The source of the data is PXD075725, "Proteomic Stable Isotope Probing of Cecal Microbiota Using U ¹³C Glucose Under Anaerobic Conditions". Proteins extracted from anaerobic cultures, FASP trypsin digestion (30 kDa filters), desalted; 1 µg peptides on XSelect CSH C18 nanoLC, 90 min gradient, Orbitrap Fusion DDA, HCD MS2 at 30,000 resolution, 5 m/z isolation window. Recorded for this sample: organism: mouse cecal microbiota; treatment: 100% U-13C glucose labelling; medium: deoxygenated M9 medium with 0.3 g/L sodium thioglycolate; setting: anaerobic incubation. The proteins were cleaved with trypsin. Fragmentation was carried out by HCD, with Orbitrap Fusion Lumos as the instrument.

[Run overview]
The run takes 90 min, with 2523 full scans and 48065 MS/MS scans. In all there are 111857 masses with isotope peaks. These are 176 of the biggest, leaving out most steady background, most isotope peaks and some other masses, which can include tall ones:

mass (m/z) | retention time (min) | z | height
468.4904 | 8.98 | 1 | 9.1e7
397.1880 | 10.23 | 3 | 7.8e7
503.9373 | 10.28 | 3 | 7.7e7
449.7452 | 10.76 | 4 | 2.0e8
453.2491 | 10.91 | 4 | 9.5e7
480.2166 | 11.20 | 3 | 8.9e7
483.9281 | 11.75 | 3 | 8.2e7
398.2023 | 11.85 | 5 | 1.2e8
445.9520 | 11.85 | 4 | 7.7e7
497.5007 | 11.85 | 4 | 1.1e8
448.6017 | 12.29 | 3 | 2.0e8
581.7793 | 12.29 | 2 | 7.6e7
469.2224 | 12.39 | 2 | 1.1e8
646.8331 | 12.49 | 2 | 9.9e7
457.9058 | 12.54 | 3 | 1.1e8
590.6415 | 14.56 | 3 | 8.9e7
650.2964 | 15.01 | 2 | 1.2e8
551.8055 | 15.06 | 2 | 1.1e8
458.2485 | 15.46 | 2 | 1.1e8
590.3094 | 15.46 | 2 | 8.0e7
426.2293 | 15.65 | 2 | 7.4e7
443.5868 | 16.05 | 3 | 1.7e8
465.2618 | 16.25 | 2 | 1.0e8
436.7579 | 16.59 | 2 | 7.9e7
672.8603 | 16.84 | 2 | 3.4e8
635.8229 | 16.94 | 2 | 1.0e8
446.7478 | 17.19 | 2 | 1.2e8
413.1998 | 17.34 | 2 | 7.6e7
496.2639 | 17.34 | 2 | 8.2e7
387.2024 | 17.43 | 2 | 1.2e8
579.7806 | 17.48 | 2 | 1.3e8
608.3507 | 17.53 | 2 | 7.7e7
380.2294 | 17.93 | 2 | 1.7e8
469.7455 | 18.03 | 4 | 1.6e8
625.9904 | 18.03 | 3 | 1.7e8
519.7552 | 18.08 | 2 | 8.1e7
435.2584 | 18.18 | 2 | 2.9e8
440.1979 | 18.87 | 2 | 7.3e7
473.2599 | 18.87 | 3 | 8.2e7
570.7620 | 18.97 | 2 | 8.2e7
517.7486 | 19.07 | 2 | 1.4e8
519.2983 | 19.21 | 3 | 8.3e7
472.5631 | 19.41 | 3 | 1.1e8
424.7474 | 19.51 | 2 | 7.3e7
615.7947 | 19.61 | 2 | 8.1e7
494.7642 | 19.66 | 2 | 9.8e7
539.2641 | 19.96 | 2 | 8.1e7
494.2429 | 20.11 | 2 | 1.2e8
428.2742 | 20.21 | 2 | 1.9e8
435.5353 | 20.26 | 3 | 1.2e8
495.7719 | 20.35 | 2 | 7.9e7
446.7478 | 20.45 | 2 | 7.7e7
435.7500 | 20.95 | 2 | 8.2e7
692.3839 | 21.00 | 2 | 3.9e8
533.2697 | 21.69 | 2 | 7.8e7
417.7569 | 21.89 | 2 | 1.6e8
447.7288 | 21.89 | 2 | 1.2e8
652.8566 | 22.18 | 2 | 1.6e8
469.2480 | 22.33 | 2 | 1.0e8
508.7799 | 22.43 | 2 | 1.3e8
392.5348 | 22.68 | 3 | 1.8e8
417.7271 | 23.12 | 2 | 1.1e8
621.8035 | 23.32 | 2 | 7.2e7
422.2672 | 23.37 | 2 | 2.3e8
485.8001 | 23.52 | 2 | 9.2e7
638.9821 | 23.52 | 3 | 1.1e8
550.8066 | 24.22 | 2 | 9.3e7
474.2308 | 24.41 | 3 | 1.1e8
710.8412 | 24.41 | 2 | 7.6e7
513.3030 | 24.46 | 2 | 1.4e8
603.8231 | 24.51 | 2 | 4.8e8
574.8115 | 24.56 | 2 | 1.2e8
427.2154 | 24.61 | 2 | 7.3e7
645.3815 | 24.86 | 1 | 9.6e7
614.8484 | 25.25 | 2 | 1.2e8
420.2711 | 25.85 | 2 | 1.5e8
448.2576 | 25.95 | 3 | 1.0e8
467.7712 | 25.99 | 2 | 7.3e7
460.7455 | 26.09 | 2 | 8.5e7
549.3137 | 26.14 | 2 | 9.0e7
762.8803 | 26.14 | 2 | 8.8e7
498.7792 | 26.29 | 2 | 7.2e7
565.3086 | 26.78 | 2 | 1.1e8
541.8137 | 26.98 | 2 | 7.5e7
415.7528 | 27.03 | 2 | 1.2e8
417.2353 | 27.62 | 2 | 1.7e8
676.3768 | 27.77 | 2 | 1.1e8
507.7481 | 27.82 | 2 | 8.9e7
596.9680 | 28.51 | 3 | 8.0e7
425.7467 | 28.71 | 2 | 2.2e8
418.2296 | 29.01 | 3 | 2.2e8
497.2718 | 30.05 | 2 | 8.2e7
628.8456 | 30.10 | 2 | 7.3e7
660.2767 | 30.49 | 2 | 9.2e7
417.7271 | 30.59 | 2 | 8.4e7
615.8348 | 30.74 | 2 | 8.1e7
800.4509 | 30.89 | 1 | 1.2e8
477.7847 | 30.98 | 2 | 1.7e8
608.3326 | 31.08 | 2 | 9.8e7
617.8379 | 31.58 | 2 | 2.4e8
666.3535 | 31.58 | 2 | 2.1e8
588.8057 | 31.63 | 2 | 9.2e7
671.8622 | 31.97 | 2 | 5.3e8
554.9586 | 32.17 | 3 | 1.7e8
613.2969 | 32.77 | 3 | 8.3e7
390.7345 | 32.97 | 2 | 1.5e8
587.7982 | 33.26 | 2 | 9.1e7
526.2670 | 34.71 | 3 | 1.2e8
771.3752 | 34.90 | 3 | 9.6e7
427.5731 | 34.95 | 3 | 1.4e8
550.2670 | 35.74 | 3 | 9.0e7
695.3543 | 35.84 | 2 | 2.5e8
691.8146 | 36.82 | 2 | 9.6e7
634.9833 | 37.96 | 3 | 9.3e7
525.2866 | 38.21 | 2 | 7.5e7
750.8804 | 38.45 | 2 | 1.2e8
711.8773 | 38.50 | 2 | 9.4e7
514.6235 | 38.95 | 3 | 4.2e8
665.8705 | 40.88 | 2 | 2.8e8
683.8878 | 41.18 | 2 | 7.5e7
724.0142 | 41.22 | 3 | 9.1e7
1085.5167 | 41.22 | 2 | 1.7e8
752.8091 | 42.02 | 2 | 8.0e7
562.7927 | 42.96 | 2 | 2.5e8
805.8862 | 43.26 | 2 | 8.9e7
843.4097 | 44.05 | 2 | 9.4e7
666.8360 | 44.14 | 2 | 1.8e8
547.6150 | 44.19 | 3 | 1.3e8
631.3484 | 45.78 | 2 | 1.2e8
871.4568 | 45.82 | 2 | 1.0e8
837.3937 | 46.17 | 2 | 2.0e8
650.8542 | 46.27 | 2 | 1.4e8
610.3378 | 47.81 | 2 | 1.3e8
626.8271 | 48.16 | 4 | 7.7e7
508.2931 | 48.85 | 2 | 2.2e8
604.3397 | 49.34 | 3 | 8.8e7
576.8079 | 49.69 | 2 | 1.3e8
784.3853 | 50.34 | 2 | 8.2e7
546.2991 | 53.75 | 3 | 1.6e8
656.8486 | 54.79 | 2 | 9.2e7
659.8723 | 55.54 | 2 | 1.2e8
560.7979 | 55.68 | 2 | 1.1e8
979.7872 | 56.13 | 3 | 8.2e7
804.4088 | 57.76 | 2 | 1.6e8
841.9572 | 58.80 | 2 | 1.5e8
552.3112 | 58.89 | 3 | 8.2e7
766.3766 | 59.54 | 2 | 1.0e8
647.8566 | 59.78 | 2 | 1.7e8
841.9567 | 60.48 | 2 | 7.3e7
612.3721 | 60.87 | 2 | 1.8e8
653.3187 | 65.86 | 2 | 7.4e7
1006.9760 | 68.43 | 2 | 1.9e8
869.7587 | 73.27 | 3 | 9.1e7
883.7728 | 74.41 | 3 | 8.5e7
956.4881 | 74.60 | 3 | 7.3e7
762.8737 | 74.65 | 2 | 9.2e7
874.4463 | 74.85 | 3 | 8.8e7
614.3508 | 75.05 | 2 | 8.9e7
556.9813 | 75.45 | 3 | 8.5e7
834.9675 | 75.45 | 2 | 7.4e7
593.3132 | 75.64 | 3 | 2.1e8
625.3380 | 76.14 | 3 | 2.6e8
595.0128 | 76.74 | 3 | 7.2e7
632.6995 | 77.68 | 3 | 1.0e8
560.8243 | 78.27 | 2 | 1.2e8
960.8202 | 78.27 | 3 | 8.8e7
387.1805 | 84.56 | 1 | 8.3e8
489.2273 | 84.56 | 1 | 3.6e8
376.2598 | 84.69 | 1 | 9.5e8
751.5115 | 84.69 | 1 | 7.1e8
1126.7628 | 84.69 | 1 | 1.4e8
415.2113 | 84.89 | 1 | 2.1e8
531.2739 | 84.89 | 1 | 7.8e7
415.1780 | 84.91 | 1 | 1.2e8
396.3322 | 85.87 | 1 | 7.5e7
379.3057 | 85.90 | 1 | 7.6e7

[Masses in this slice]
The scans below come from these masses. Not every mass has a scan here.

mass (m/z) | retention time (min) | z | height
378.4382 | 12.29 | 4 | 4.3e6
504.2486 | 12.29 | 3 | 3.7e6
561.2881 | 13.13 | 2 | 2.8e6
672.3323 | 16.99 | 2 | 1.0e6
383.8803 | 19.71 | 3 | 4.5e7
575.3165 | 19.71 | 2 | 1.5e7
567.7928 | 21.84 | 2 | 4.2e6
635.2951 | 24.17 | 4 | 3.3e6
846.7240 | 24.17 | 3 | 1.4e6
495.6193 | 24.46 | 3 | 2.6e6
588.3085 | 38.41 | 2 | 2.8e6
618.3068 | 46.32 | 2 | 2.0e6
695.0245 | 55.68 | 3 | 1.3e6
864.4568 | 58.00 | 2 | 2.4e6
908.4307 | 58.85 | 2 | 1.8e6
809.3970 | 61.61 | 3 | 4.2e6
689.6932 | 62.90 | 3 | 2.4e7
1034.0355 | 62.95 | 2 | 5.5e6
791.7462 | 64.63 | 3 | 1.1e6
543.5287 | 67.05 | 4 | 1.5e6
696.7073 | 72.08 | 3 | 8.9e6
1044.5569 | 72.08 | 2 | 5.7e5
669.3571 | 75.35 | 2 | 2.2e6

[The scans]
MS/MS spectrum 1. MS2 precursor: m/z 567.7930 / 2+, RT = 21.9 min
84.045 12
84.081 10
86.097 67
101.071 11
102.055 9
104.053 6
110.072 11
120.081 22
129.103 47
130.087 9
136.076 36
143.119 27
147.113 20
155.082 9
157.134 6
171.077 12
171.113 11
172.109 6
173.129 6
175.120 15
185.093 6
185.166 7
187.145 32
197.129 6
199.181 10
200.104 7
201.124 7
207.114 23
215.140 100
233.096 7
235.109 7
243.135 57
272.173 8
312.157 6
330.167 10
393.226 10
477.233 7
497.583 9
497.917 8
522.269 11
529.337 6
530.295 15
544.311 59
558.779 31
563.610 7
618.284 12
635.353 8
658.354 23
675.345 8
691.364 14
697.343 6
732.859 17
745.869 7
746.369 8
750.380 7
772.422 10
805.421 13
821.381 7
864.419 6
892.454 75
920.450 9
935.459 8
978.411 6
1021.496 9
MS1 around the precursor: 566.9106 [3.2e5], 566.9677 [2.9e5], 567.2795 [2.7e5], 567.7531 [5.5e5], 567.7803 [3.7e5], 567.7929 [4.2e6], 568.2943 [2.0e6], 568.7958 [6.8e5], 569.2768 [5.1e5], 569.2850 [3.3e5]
Interpretation: LESFNPGGSVK
Confidence in the match: 0.75
Next best: IESFNPGGSVK, probability 0.25
Fragment ions, assuming the first: {"147.113": "y1 +K", "544.311": "y6", "658.354": "y7 +N", "805.421": "y8 +F", "892.454": "y9 +S", "1021.496": "y10 +E", "243.135": "b2 +LE", "330.167": "b3 +S", "477.233": "b4 +F", "129.103": "y1-H2O", "130.087": "y1-NH3", "312.157": "b3-H2O", "215.140": "a2", "155.082": "int. PG", "207.114": "int. SF-CO", "235.109": "int. SF", "84.045": "immonium E-H2O", "84.081": "immonium K-NH3", "86.097": "immonium L/I", "102.055": "immonium E", "120.081": "immonium F"}

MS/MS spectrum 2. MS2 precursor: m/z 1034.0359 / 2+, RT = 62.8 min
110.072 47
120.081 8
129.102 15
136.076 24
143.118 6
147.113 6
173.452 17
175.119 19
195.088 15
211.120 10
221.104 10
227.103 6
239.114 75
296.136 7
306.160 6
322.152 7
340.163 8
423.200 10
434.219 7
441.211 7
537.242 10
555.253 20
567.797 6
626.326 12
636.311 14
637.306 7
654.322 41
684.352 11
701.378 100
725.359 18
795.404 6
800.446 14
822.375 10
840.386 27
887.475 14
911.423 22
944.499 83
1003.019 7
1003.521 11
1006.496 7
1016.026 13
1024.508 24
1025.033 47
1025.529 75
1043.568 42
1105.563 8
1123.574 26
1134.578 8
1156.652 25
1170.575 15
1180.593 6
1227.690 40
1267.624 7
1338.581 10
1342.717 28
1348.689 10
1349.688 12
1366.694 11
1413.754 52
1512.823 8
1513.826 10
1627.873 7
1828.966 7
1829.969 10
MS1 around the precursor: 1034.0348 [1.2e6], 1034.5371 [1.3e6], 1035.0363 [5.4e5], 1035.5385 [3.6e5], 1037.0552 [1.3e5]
Interpretation: HTTTNVADALVGSVPGLQMR
Confidence in the match: 0.99
Fragment ions: {"175.119": "y1 +R", "306.160": "y2 +M", "434.219": "y3 +Q", "701.378": "y6 +PGL", "800.446": "y7 +V", "887.475": "y8 +S", "944.499": "y9 +G", "1043.568": "y10 +V", "1156.652": "y11 +L", "1227.690": "y12 +A", "1342.717": "y13 +D", "1413.754": "y14 +A", "1512.823": "y15 +V", "1828.966": "y18 +TTN", "239.114": "b2 +HT", "340.163": "b3 +T", "441.211": "b4 +T", "555.253": "b5 +N", "654.322": "b6 +V", "725.359": "b7 +A", "840.386": "b8 +D", "911.423": "b9 +A", "1024.508": "b10 +L", "1123.574": "b11 +V", "1180.593": "b12 +G", "1267.624": "b13 +S", "1366.694": "b14 +V", "684.352": "y6-NH3", "221.104": "b2-H2O", "322.152": "b3-H2O", "423.200": "b4-H2O", "537.242": "b5-H2O", "636.311": "b6-H2O", "822.375": "b8-H2O", "1006.496": "b10-H2O", "1105.563": "b11-H2O", "1348.689": "b14-H2O", "211.120": "a2", "626.326": "a6", "1025.033": "precursor-H2O^2", "1025.529": "precursor-NH3^2", "110.072": "immonium H", "1349.688": "b14-H2O+i", "1513.826": "y15+i", "1829.969": "y18+i"}

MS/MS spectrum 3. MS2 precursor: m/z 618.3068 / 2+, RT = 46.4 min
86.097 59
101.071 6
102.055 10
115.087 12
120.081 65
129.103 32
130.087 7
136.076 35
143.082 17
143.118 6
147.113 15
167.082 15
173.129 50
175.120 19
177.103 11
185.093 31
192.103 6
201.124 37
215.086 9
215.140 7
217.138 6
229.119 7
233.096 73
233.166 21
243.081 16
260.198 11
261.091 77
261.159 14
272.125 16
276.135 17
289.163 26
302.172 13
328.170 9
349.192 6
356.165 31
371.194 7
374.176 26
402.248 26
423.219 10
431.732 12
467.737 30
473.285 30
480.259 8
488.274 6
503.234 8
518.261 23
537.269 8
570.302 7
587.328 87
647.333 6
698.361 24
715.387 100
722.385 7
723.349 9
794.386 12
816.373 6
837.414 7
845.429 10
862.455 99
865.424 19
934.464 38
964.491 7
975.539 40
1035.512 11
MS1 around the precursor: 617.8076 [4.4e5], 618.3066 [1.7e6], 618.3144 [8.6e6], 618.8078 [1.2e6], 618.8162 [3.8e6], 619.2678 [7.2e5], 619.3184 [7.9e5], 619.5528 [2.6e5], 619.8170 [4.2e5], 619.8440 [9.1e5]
Interpretation: AAEVAAWFENK
Confidence in the match: 0.90
Fragment ions: {"147.113": "y1 +K", "261.159": "y2 +N", "537.269": "y4 +FE", "723.349": "y5 +W", "794.386": "y6 +A", "865.424": "y7 +A", "964.491": "y8 +V", "143.082": "b2 +AA", "272.125": "b3 +E", "371.194": "b4 +V", "129.103": "y1-H2O", "130.087": "y1-NH3", "115.087": "a2", "102.055": "immonium E", "120.081": "immonium F"}

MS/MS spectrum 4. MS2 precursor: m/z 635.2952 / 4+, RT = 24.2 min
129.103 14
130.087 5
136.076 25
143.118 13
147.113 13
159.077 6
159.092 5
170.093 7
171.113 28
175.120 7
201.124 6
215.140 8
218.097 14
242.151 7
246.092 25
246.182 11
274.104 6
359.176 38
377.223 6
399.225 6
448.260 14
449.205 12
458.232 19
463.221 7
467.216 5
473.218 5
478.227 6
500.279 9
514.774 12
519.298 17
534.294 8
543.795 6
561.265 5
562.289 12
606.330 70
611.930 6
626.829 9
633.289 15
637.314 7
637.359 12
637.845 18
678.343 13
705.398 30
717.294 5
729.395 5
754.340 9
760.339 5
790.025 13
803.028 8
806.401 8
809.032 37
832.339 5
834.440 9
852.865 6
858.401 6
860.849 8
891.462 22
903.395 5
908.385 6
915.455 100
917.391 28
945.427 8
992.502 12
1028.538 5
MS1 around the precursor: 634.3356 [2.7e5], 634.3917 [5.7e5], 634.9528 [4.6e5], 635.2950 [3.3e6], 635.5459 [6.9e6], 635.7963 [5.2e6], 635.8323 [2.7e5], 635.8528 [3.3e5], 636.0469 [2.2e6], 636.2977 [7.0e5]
Interpretation: LGAENC[+57.0215]SEHEKGAYTGEVSAAMVK
Confidence in the match: 0.99
Fragment ions: {"147.113": "y1 +K", "246.182": "y2 +V", "377.223": "y3 +M", "448.260": "y4 +A", "519.298": "y5 +A", "606.330": "y6 +S", "705.398": "y7 +V", "834.440": "y8 +E", "891.462": "y9 +G", "992.502": "y10 +T", "790.025": "y22^3", "809.032": "y23^3 +G", "171.113": "b2 +LG", "242.151": "b3 +A", "852.865": "b16^2", "917.391": "b17^2 +E", "611.930": "b17^3", "129.103": "y1-H2O", "130.087": "y1-NH3", "908.385": "b17-H2O^2", "143.118": "a2", "159.077": "int. TG", "136.076": "immonium Y"}

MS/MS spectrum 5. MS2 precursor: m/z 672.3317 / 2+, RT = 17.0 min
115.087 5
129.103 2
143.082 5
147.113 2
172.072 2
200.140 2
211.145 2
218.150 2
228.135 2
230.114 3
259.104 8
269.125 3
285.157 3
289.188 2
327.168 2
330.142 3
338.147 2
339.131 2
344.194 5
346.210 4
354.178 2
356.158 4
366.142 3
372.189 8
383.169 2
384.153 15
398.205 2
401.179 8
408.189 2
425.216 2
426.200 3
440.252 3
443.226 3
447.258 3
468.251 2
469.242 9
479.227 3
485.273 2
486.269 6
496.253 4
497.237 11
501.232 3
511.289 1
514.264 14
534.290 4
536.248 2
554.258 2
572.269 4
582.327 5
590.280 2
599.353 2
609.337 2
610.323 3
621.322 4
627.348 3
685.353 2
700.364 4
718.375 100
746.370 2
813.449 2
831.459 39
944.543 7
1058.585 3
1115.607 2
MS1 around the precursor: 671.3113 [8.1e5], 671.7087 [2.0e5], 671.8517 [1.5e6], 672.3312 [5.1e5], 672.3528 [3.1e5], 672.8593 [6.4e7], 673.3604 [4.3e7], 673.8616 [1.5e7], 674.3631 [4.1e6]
Interpretation: none found
A peptide near this m/z would explain some peaks: AASGNIIPSSTGAAK (2+, m/z 672.86): b2 143.082, y1 147.113, y2 218.150, b3 230.114, y3 289.188, y4 346.210, b5 401.179, y5 447.258, b6 514.264, y6 534.290, y7 621.322, b7 627.348, y8 718.375, y9 831.459, y10 944.543, y11 1058.585, y12 1115.607

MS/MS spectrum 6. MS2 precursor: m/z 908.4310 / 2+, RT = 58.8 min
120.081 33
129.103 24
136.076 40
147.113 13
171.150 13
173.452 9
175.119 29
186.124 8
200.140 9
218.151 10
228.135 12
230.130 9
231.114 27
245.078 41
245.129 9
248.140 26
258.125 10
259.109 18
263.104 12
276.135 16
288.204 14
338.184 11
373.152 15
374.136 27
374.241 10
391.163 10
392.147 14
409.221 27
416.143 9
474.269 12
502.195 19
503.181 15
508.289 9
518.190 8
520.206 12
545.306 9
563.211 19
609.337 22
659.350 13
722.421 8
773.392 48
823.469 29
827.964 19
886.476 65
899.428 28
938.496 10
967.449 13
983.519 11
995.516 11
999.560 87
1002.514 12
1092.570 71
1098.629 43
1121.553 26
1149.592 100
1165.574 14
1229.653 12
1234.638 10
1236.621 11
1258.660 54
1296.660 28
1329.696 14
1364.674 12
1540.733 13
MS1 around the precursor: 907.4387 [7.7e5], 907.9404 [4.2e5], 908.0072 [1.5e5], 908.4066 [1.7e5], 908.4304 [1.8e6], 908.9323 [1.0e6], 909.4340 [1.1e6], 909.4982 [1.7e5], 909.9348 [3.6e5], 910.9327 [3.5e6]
Interpretation: QFDEFGPGDTITVAYR
Confidence in the match: 0.99
Fragment ions: {"175.119": "y1 +R", "338.184": "y2 +Y", "409.221": "y3 +A", "508.289": "y4 +V", "609.337": "y5 +T", "722.421": "y6 +I", "823.469": "y7 +T", "938.496": "y8 +D", "995.516": "y9 +G", "1092.570": "y10 +P", "1149.592": "y11 +G", "1296.660": "y12 +F", "1540.733": "y14 +DE", "276.135": "b2 +QF", "391.163": "b3 +D", "520.206": "b4 +E", "258.125": "b2-H2O", "259.109": "b2-NH3", "373.152": "b3-H2O", "374.136": "b3-NH3", "502.195": "b4-H2O", "503.181": "b4-NH3", "248.140": "a2", "899.428": "precursor-H2O^2", "245.078": "int. DE", "263.104": "int. FD", "392.147": "int. FDE", "120.081": "immonium F", "136.076": "immonium Y"}

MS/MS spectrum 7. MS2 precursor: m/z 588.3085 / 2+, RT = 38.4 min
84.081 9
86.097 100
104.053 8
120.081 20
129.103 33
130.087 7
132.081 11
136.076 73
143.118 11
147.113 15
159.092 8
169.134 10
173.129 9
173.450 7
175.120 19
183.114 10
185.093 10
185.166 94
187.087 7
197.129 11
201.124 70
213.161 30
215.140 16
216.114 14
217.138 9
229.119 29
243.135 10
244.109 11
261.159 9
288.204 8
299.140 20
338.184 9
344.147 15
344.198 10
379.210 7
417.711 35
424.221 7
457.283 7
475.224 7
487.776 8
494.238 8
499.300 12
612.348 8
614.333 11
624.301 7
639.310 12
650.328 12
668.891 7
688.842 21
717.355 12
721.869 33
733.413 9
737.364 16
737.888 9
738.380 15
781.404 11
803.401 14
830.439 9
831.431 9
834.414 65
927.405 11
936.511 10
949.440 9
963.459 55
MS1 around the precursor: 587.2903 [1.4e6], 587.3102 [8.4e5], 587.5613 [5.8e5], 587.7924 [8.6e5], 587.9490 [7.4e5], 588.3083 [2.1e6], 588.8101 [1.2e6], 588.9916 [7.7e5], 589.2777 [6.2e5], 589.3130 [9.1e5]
Interpretation: LVEGYYIYR
Confidence in the match: 0.99
Fragment ions: {"175.120": "y1 +R", "338.184": "y2 +Y", "614.333": "y4 +YI", "834.414": "y6 +GY", "417.711": "y6^2", "963.459": "y7 +E", "213.161": "b2 +LV", "185.166": "a2", "86.097": "immonium L/I", "136.076": "immonium Y"}
Likely co-fragmented peptide: DLDPSGVDFGR (2+, m/z 589.28): b2 229.119, b3 344.147, y3 379.210, y4 494.238, y6 650.328, y7 737.364, y9 949.440

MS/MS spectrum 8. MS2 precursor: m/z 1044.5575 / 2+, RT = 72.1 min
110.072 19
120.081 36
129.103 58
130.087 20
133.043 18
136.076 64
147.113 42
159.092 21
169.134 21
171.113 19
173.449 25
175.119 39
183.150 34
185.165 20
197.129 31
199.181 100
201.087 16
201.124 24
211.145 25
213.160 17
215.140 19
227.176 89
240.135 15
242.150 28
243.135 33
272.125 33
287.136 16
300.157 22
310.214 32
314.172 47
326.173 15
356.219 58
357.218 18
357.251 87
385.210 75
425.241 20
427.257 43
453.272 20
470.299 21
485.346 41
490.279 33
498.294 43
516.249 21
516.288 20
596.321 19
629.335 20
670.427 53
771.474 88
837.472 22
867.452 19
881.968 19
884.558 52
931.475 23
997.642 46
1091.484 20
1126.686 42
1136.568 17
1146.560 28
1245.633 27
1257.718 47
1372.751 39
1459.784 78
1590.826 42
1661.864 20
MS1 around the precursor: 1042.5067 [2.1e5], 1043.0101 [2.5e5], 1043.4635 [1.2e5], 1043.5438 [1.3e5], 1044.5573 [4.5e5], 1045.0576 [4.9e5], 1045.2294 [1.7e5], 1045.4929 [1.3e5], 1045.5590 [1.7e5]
Interpretation: VLE[+14.0157]AAMSDMELITGQKPIK
Confidence in the match: 0.30
Next best: something else, probability 0.70
Fragment ions: {"147.113": "y1 +K", "357.251": "y3 +PI", "485.346": "y4 +K", "670.427": "y6 +GQ", "771.474": "y7 +T", "884.558": "y8 +I", "997.642": "y9 +L", "1126.686": "y10 +E", "1257.718": "y11 +M", "1372.751": "y12 +D", "1459.784": "y13 +S", "1590.826": "y14 +M", "1661.864": "y15 +A", "213.160": "b2 +VL", "356.219": "b3 +E[+14.0157]", "427.257": "b4 +A", "498.294": "b5 +A", "629.335": "b6 +M", "1091.484": "b10", "129.103": "y1-H2O", "130.087": "y1-NH3", "185.165": "a2", "470.299": "a5", "183.150": "int. PI-CO", "197.129": "int. IT-H2O", "199.181": "int. LI-CO", "211.145": "int. PI", "215.140": "int. IT", "227.176": "int. LI", "243.135": "int. EL", "287.136": "int. TGQ"}

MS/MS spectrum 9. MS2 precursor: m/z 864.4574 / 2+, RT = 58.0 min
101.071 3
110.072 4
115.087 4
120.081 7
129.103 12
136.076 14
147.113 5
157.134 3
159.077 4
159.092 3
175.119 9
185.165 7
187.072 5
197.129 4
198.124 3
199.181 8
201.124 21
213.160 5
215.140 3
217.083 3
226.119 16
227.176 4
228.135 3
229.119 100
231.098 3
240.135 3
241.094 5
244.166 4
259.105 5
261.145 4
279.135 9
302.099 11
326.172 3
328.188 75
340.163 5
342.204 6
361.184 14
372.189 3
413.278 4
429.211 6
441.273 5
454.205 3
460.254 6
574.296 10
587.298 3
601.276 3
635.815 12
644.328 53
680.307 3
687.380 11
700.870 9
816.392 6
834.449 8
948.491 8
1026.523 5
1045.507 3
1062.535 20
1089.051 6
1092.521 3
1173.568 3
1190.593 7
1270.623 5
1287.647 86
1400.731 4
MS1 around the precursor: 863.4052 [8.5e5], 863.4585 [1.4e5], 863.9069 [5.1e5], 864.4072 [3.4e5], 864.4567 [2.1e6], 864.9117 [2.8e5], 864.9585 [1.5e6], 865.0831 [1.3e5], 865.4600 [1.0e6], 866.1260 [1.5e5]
Interpretation: VEVLPQNNFLNVGER
Confidence in the match: 0.99
Fragment ions: {"175.119": "y1 +R", "361.184": "y3 +GE", "460.254": "y4 +V", "574.296": "y5 +N", "687.380": "y6 +L", "834.449": "y7 +F", "948.491": "y8 +N", "1062.535": "y9 +N", "1190.593": "y10 +Q", "1287.647": "y11 +P", "644.328": "y11^2", "1400.731": "y12 +L", "700.870": "y12^2", "229.119": "b2 +VE", "328.188": "b3 +V", "441.273": "b4 +L", "1045.507": "y9-NH3", "1173.568": "y10-NH3", "1270.623": "y11-NH3", "635.815": "y11-NH3^2", "201.124": "a2", "413.278": "a4", "159.077": "int. GE-CO", "185.165": "int. VL-CO", "187.072": "int. GE", "198.124": "int. PQ-CO", "213.160": "int. VL", "226.119": "int. PQ", "228.135": "int. LN", "340.163": "int. PQN", "342.204": "int. EVL", "454.205": "int. PQNN", "601.276": "int. PQNNF", "101.071": "immonium Q", "120.081": "immonium F"}

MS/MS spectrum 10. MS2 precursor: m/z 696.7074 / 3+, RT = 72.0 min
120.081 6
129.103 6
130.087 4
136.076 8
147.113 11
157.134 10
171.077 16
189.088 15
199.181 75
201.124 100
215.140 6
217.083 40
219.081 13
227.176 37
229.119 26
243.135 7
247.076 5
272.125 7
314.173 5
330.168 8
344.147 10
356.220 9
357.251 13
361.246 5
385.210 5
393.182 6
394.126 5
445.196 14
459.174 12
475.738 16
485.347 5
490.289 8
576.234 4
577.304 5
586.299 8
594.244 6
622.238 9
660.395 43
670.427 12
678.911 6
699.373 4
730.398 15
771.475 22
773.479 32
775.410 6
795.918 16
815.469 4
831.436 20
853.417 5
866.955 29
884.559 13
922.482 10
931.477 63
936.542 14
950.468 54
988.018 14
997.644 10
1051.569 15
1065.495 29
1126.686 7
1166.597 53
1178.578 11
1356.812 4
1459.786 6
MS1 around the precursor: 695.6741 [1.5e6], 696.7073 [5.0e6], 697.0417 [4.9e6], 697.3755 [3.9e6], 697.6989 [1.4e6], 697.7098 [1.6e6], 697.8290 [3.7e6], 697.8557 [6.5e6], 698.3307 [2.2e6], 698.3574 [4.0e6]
Interpretation: no reliable match

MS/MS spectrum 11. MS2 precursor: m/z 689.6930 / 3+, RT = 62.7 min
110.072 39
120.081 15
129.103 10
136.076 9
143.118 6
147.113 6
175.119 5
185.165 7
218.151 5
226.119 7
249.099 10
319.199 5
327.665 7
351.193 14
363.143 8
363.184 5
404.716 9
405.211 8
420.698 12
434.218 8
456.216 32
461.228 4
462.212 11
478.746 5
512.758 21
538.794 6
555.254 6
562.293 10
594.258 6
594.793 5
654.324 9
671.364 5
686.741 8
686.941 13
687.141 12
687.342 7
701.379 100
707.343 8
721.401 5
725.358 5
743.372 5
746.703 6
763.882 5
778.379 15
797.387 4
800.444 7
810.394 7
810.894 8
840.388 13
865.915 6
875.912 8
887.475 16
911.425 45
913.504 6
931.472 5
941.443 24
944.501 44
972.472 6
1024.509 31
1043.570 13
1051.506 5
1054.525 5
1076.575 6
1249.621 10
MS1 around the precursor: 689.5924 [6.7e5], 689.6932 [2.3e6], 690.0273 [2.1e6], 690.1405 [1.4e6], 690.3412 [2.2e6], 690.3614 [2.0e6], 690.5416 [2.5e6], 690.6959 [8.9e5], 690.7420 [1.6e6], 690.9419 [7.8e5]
The same neutral mass as scan 2, at another charge and at about the same time. The peaks in common include that scan's b10, y1, y3, y6, y7, y8, y9 and y10.
Interpretation: HTTTNVADALVGSVPGLQMR
Confidence in the match: 0.99
Fragment ions: {"175.119": "y1 +R", "434.218": "y3 +QM", "701.379": "y6 +PGL", "351.193": "y6^2", "800.444": "y7 +V", "887.475": "y8 +S", "944.501": "y9 +G", "1043.570": "y10 +V", "555.254": "b5", "654.324": "b6 +V", "327.665": "b6^2", "725.358": "b7 +A", "363.184": "b7^2", "840.388": "b8 +D", "420.698": "b8^2", "911.425": "b9 +A", "456.216": "b9^2", "1024.509": "b10 +L", "512.758": "b10^2", "562.293": "b11^2 +V", "707.343": "b7-H2O", "1249.621": "b13-H2O", "110.072": "immonium H"}

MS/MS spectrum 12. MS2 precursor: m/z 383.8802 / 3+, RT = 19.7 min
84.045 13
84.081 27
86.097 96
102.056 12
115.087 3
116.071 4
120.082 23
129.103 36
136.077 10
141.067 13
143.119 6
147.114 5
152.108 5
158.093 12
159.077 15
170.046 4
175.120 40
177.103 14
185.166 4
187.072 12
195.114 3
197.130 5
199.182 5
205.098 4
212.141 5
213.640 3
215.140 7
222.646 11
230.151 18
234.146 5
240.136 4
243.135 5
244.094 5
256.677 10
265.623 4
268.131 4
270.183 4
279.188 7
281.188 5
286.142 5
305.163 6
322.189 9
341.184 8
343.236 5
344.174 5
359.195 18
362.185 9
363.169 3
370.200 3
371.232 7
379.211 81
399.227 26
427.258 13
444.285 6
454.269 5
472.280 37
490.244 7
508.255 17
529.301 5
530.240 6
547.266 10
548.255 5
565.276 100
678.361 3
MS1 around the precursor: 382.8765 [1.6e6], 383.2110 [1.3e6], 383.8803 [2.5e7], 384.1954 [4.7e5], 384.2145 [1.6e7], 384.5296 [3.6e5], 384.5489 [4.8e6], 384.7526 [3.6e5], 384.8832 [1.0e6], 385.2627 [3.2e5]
Interpretation: TKELIGEGFR
Confidence in the match: 0.99
Fragment ions: {"175.120": "y1 +R", "322.189": "y2 +F", "379.211": "y3 +G", "508.255": "y4 +E", "565.276": "y5 +G", "678.361": "y6 +I", "230.151": "b2 +TK", "359.195": "b3 +E", "472.280": "b4 +L", "158.093": "y1-NH3", "305.163": "y2-NH3", "362.185": "y3-NH3", "490.244": "y4-H2O", "547.266": "y5-H2O", "548.255": "y5-NH3", "212.141": "b2-H2O", "341.184": "b3-H2O", "454.269": "b4-H2O", "444.285": "a4", "159.077": "int. GE-CO", "177.103": "int. GF-CO", "187.072": "int. GE", "205.098": "int. GF", "215.140": "int. EL-CO", "243.135": "int. EL", "244.094": "int. GEG", "371.232": "int. KEL", "84.045": "immonium E-H2O", "84.081": "immonium K-NH3", "86.097": "immonium L/I", "102.056": "immonium E", "120.082": "immonium F"}

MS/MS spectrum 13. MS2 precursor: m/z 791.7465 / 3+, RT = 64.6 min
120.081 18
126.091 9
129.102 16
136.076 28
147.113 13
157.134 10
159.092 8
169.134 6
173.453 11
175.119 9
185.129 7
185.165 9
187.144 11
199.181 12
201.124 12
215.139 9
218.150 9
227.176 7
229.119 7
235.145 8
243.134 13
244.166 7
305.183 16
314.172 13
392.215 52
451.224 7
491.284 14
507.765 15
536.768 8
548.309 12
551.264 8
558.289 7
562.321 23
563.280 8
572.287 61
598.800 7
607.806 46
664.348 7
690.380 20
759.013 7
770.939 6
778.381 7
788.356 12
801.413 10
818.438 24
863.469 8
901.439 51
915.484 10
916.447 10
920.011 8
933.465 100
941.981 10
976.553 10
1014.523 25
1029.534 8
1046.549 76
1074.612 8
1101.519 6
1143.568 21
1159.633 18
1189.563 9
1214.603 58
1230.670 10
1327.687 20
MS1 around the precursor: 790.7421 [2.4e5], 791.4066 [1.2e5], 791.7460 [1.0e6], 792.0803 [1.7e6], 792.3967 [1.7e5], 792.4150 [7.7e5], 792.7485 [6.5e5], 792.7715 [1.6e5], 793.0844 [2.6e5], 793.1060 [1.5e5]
Interpretation: AASASRDEIIEAILDQQAVSSAK
Confidence in the match: 0.99
Fragment ions: {"147.113": "y1 +K", "218.150": "y2 +A", "305.183": "y3 +S", "392.215": "y4 +S", "491.284": "y5 +V", "562.321": "y6 +A", "690.380": "y7 +Q", "818.438": "y8 +Q", "933.465": "y9 +D", "1046.549": "y10 +L", "1159.633": "y11 +I", "1230.670": "y12 +A", "915.484": "y17^2", "788.356": "b8", "901.439": "b9 +I", "451.224": "b9^2", "1014.523": "b10 +I", "507.765": "b10^2", "1143.568": "b11 +E", "572.287": "b11^2", "1214.603": "b12 +A", "607.806": "b12^2", "1327.687": "b13 +I", "664.348": "b13^2", "941.981": "b18^2", "129.102": "y1-H2O", "201.124": "y2-NH3", "801.413": "y8-NH3", "916.447": "y9-NH3", "563.280": "b11-H2O^2", "598.800": "b12-H2O^2", "157.134": "int. AI-CO", "185.129": "int. AI", "199.181": "int. II-CO", "215.139": "int. EI-CO", "227.176": "int. II", "229.119": "int. LD", "243.134": "int. EI", "314.172": "int. IEA"}

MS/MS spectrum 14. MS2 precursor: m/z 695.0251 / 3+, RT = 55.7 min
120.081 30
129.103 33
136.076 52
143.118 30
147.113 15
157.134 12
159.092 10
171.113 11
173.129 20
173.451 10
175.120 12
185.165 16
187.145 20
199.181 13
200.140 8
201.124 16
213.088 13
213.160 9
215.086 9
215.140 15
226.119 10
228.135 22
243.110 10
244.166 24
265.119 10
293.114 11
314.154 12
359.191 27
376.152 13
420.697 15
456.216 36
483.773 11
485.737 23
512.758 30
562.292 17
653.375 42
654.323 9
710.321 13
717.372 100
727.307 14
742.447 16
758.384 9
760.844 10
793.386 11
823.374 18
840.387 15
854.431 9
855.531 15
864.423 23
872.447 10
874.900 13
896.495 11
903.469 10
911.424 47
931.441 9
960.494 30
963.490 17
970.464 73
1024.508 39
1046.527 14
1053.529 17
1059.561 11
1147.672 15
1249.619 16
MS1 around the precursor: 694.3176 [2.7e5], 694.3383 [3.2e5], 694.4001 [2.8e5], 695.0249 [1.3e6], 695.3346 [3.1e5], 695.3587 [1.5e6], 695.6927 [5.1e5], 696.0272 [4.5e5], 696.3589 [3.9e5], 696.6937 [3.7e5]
Relative to scan 2, the neutral mass is about 16.00 Da heavier. Shared peaks include that scan's b6, b8, b9, b10 and y1. Moved by the same mass: scan 2's y6 to 717.372, y8 to 903.469, y9 to 960.494, y10 to 1059.561.
Interpretation: HTTTNVADALVGSVPGLQM[+15.9949]R
Confidence in the match: 0.85
Next best: something else, probability 0.15
Fragment ions: {"175.120": "y1 +R", "717.372": "y6", "359.191": "y6^2", "903.469": "y8 +SV", "960.494": "y9 +G", "1059.561": "y10 +V", "654.323": "b6", "840.387": "b8 +AD", "420.697": "b8^2", "911.424": "b9 +A", "456.216": "b9^2", "1024.508": "b10 +L", "512.758": "b10^2", "562.292": "b11^2 +V", "653.375": "y6-CH4SO", "896.495": "y9-CH4SO", "1249.619": "b13-H2O"}

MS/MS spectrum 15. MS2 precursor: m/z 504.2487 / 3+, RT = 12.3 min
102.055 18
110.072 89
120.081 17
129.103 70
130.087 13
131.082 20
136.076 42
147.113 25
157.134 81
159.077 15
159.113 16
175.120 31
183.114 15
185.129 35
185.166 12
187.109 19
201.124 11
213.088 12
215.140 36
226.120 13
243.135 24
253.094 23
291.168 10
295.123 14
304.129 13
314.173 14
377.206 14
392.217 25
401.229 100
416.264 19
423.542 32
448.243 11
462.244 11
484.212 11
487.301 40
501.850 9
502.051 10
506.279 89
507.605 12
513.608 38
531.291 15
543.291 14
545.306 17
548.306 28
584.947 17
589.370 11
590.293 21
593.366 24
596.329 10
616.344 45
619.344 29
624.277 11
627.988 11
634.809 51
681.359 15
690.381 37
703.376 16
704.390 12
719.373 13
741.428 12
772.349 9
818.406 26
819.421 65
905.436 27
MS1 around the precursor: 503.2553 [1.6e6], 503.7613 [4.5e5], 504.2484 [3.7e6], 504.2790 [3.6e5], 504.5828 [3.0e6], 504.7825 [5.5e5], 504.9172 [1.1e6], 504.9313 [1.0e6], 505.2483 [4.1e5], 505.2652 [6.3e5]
Interpretation: IEPGKDVEEAHMR
Confidence in the match: 0.85
Next best: something else, probability 0.15
Fragment ions: {"175.120": "y1 +R", "772.349": "y6", "634.809": "y11^2", "423.542": "y11^3", "243.135": "b2 +IE", "215.140": "a2", "102.055": "immonium E", "110.072": "immonium H"}

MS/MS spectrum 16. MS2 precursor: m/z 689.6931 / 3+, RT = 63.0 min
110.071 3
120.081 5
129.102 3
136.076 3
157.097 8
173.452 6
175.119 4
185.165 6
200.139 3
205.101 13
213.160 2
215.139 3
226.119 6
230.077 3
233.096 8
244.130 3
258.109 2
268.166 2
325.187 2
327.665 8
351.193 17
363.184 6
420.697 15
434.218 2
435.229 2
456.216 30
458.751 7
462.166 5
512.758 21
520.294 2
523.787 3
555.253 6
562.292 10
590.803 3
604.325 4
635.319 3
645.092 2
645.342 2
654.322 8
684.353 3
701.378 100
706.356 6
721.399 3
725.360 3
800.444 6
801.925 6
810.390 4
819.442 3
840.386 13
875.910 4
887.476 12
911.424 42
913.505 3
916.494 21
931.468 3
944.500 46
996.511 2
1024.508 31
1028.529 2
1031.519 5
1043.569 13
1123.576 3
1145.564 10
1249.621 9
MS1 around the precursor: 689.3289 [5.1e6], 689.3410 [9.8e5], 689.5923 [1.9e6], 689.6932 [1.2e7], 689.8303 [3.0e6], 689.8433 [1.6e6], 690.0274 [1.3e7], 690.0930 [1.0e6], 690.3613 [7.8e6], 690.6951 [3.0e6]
Same neutral mass as scan 2, at another charge and at about the same time. Shared peaks include that scan's b11, y1, y3, y6, y7, y8, y9 and y10.
Interpretation: HTTTNVADALVGSVPGLQMR
Confidence in the match: 0.99
Fragment ions: {"175.119": "y1 +R", "434.218": "y3 +QM", "604.325": "y5 +GL", "701.378": "y6 +P", "351.193": "y6^2", "800.444": "y7 +V", "887.476": "y8 +S", "944.500": "y9 +G", "1043.569": "y10 +V", "555.253": "b5", "654.322": "b6 +V", "327.665": "b6^2", "725.360": "b7 +A", "363.184": "b7^2", "840.386": "b8 +D", "420.697": "b8^2", "911.424": "b9 +A", "456.216": "b9^2", "1024.508": "b10 +L", "512.758": "b10^2", "1123.576": "b11 +V", "562.292": "b11^2", "590.803": "b12^2 +G", "684.353": "y6-NH3", "1249.621": "b13-H2O", "996.511": "a10", "129.102": "int. VG-CO", "157.097": "int. VG", "185.165": "int. LV-CO", "213.160": "int. LV", "226.119": "int. VGS-H2O", "244.130": "int. VGS", "258.109": "int. ADA", "268.166": "int. PGL", "110.071": "immonium H"}

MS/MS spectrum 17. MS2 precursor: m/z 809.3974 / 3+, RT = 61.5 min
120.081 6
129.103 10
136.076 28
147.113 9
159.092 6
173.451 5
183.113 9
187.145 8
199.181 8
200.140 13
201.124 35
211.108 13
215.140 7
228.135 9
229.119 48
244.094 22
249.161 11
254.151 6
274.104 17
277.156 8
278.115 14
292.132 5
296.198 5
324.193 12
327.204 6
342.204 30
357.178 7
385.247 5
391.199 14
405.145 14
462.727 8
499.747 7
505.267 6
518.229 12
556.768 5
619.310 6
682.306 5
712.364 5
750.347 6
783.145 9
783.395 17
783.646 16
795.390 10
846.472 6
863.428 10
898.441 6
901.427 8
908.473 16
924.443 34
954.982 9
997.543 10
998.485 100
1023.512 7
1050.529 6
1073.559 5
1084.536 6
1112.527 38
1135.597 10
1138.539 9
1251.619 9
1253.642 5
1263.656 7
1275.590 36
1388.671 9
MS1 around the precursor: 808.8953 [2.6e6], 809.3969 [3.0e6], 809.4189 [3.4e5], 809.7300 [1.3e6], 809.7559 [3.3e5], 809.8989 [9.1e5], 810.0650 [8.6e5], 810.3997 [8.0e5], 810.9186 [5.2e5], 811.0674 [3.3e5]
Interpretation: SGEMIIASETGVLDVPAEDVEHK
Confidence in the match: 0.90
Fragment ions: {"147.113": "y1 +K", "924.443": "y8", "462.727": "y8^2", "1023.512": "y9 +V", "1138.539": "y10 +D", "1251.619": "y11 +L", "898.441": "y17^2", "954.982": "y18^2 +I", "274.104": "b3 +SGE", "405.145": "b4 +M", "518.229": "b5 +I", "129.103": "y1-H2O"}

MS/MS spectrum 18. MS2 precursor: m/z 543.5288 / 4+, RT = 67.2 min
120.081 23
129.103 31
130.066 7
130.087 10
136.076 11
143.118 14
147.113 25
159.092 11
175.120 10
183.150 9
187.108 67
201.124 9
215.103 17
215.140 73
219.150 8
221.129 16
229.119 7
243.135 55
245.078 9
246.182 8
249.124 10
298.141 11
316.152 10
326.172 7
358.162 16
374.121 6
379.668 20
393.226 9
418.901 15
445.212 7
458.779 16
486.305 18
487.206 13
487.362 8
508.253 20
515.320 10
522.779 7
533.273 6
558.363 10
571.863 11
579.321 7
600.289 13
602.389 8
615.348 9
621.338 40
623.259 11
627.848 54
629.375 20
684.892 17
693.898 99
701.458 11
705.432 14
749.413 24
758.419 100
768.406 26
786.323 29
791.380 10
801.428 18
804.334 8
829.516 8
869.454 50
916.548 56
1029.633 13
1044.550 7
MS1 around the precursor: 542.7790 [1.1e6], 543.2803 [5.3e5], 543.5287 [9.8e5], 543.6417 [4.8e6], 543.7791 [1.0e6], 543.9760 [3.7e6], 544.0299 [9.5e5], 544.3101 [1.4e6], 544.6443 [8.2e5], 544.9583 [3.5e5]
Interpretation: ETSHWYLPLDKWEPTLR
Confidence in the match: 0.99
Fragment ions: {"175.120": "y1 +R", "486.305": "y4 +PTL", "615.348": "y5 +E", "801.428": "y6 +W", "1044.550": "y8 +DK", "522.779": "y8^2", "579.321": "y9^2 +L", "627.848": "y10^2 +P", "418.901": "y10^3", "804.334": "b6", "623.259": "b5-H2O", "786.323": "b6-H2O", "136.076": "immonium Y", "159.092": "immonium W"}

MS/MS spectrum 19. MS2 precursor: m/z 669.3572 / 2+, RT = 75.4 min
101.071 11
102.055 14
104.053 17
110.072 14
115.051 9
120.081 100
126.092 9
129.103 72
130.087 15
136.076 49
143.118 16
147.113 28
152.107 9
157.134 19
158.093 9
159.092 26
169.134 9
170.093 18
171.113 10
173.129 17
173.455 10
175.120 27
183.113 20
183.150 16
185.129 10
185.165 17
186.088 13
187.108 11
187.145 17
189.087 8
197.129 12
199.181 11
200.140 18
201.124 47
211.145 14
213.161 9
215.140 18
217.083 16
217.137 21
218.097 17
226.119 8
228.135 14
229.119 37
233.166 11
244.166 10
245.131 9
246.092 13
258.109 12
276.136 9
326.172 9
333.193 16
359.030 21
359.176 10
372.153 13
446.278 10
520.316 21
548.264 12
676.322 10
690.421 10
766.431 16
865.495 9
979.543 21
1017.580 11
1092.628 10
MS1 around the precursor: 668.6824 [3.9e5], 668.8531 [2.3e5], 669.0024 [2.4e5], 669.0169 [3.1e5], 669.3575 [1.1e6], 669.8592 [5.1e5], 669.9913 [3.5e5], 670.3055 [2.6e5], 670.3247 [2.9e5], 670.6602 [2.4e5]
Interpretation: NMINVAYLIMR
Confidence in the match: 0.99
Fragment ions: {"175.120": "y1 +R", "766.431": "y6", "865.495": "y7 +V", "979.543": "y8 +N", "1092.628": "y9 +I", "246.092": "b2 +NM", "359.176": "b3 +I", "158.093": "y1-NH3", "218.097": "a2", "104.053": "immonium M", "136.076": "immonium Y"}

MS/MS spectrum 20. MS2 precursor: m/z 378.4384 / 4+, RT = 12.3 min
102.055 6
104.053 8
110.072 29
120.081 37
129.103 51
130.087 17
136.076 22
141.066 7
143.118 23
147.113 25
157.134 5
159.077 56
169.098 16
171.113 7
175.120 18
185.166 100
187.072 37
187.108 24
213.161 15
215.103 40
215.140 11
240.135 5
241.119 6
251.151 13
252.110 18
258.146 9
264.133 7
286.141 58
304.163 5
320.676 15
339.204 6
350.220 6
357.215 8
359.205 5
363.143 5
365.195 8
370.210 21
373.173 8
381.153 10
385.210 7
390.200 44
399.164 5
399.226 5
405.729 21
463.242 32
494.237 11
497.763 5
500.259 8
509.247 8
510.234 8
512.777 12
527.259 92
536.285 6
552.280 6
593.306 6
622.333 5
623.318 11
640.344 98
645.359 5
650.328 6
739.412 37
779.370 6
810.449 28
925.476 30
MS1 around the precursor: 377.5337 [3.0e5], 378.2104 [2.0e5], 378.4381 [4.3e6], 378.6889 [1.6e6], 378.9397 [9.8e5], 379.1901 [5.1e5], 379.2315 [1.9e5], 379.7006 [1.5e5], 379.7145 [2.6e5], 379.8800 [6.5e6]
Interpretation: IEPGKDVEEAHMR
Confidence in the match: 0.90
Fragment ions: {"175.120": "y1 +R", "215.103": "y5^3", "739.412": "b7", "370.210": "b7^2", "215.140": "a2", "102.055": "immonium E", "104.053": "immonium M", "110.072": "immonium H"}

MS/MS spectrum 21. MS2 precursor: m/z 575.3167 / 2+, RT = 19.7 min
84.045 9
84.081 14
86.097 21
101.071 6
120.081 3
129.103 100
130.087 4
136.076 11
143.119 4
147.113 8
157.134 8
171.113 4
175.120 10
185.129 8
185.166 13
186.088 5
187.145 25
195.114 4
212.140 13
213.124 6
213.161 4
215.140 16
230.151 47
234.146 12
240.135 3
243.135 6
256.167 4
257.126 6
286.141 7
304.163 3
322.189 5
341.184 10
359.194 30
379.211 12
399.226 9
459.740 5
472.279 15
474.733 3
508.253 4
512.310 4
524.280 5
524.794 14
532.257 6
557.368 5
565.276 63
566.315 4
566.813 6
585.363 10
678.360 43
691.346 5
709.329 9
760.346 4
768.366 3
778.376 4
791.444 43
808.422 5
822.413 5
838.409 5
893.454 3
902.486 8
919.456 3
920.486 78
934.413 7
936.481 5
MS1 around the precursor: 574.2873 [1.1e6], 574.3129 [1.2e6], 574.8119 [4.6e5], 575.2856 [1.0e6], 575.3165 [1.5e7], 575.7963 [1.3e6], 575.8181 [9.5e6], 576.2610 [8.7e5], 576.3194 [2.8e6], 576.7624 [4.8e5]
The same neutral mass as scan 12, in a different charge state and at about the same time. The peaks in common include that scan's b3, b4, y1, y2, y3, y4, y5 and y6.
Interpretation: TKELIGEGFR
Confidence in the match: 0.99
Fragment ions: {"175.120": "y1 +R", "322.189": "y2 +F", "379.211": "y3 +G", "508.253": "y4 +E", "565.276": "y5 +G", "678.360": "y6 +I", "791.444": "y7 +L", "920.486": "y8 +E", "524.794": "y9^2 +K", "230.151": "b2 +TK", "359.194": "b3 +E", "472.279": "b4 +L", "585.363": "b5 +I", "212.140": "b2-H2O", "213.124": "b2-NH3", "341.184": "b3-H2O", "557.368": "a5", "566.315": "precursor-H2O^2", "143.119": "int. IG-CO", "171.113": "int. IG", "215.140": "int. EL-CO", "243.135": "int. EL", "84.045": "immonium E-H2O", "84.081": "immonium K-NH3", "86.097": "immonium L/I", "120.081": "immonium F"}

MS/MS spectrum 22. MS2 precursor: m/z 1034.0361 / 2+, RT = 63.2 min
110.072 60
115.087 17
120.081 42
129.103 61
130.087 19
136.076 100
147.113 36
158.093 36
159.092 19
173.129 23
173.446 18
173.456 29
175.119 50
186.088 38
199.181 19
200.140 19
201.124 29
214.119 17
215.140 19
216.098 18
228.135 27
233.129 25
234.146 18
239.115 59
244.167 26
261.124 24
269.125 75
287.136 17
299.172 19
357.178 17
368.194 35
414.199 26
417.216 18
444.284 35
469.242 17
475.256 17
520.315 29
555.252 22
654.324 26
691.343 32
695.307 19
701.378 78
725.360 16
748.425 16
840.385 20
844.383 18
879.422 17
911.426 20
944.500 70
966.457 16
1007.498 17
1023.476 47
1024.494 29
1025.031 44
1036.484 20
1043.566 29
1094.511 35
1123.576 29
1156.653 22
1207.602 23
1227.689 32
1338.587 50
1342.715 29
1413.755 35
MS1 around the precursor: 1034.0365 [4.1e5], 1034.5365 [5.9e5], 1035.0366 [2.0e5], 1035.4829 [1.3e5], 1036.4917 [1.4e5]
Same neutral mass as scan 16, in a different charge state and at about the same time. Shared peaks include scan 16's b7, b8, b9, b11, y1, y6, y9 and y10.
Interpretation: HTTTNVADALVGSVPGLQMR
Confidence in the match: 0.99
Fragment ions: {"175.119": "y1 +R", "701.378": "y6", "944.500": "y9 +GSV", "1043.566": "y10 +V", "1156.653": "y11 +L", "1227.689": "y12 +A", "1342.715": "y13 +D", "1413.755": "y14 +A", "239.115": "b2 +HT", "555.252": "b5 +TTN", "654.324": "b6 +V", "725.360": "b7 +A", "840.385": "b8 +D", "911.426": "b9 +A", "1123.576": "b11 +LV", "158.093": "y1-NH3", "1025.031": "precursor-H2O^2", "299.172": "int. GLQ", "357.178": "int. VADA", "110.072": "immonium H"}

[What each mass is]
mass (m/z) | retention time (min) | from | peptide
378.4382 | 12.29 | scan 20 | IEPGKDVEEAHMR
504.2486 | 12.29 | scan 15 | IEPGKDVEEAHMR
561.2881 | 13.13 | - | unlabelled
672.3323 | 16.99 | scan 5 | unlabelled
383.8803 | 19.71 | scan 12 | TKELIGEGFR
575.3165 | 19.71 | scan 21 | TKELIGEGFR
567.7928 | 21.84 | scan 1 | LESFNPGGSVK (I or L uncertain)
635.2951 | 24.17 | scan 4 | LGAENC[+57.0215]SEHEKGAYTGEVSAAMVK
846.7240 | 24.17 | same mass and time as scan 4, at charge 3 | LGAENC[+57.0215]SEHEKGAYTGEVSAAMVK
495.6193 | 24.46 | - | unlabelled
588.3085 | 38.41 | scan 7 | LVEGYYIYR
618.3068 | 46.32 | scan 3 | AAEVAAWFENK
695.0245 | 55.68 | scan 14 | HTTTNVADALVGSVPGLQM[+15.9949]R
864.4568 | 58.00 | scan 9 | VEVLPQNNFLNVGER
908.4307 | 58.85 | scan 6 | QFDEFGPGDTITVAYR
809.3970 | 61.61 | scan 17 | SGEMIIASETGVLDVPAEDVEHK
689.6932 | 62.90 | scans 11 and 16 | HTTTNVADALVGSVPGLQMR
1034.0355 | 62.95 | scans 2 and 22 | HTTTNVADALVGSVPGLQMR
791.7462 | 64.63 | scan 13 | AASASRDEIIEAILDQQAVSSAK
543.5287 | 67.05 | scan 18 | ETSHWYLPLDKWEPTLR
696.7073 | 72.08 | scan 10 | unlabelled
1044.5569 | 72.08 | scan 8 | VLE[+14.0157]AAMSDMELITGQKPIK (only a guess)
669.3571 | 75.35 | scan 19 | NMINVAYLIMR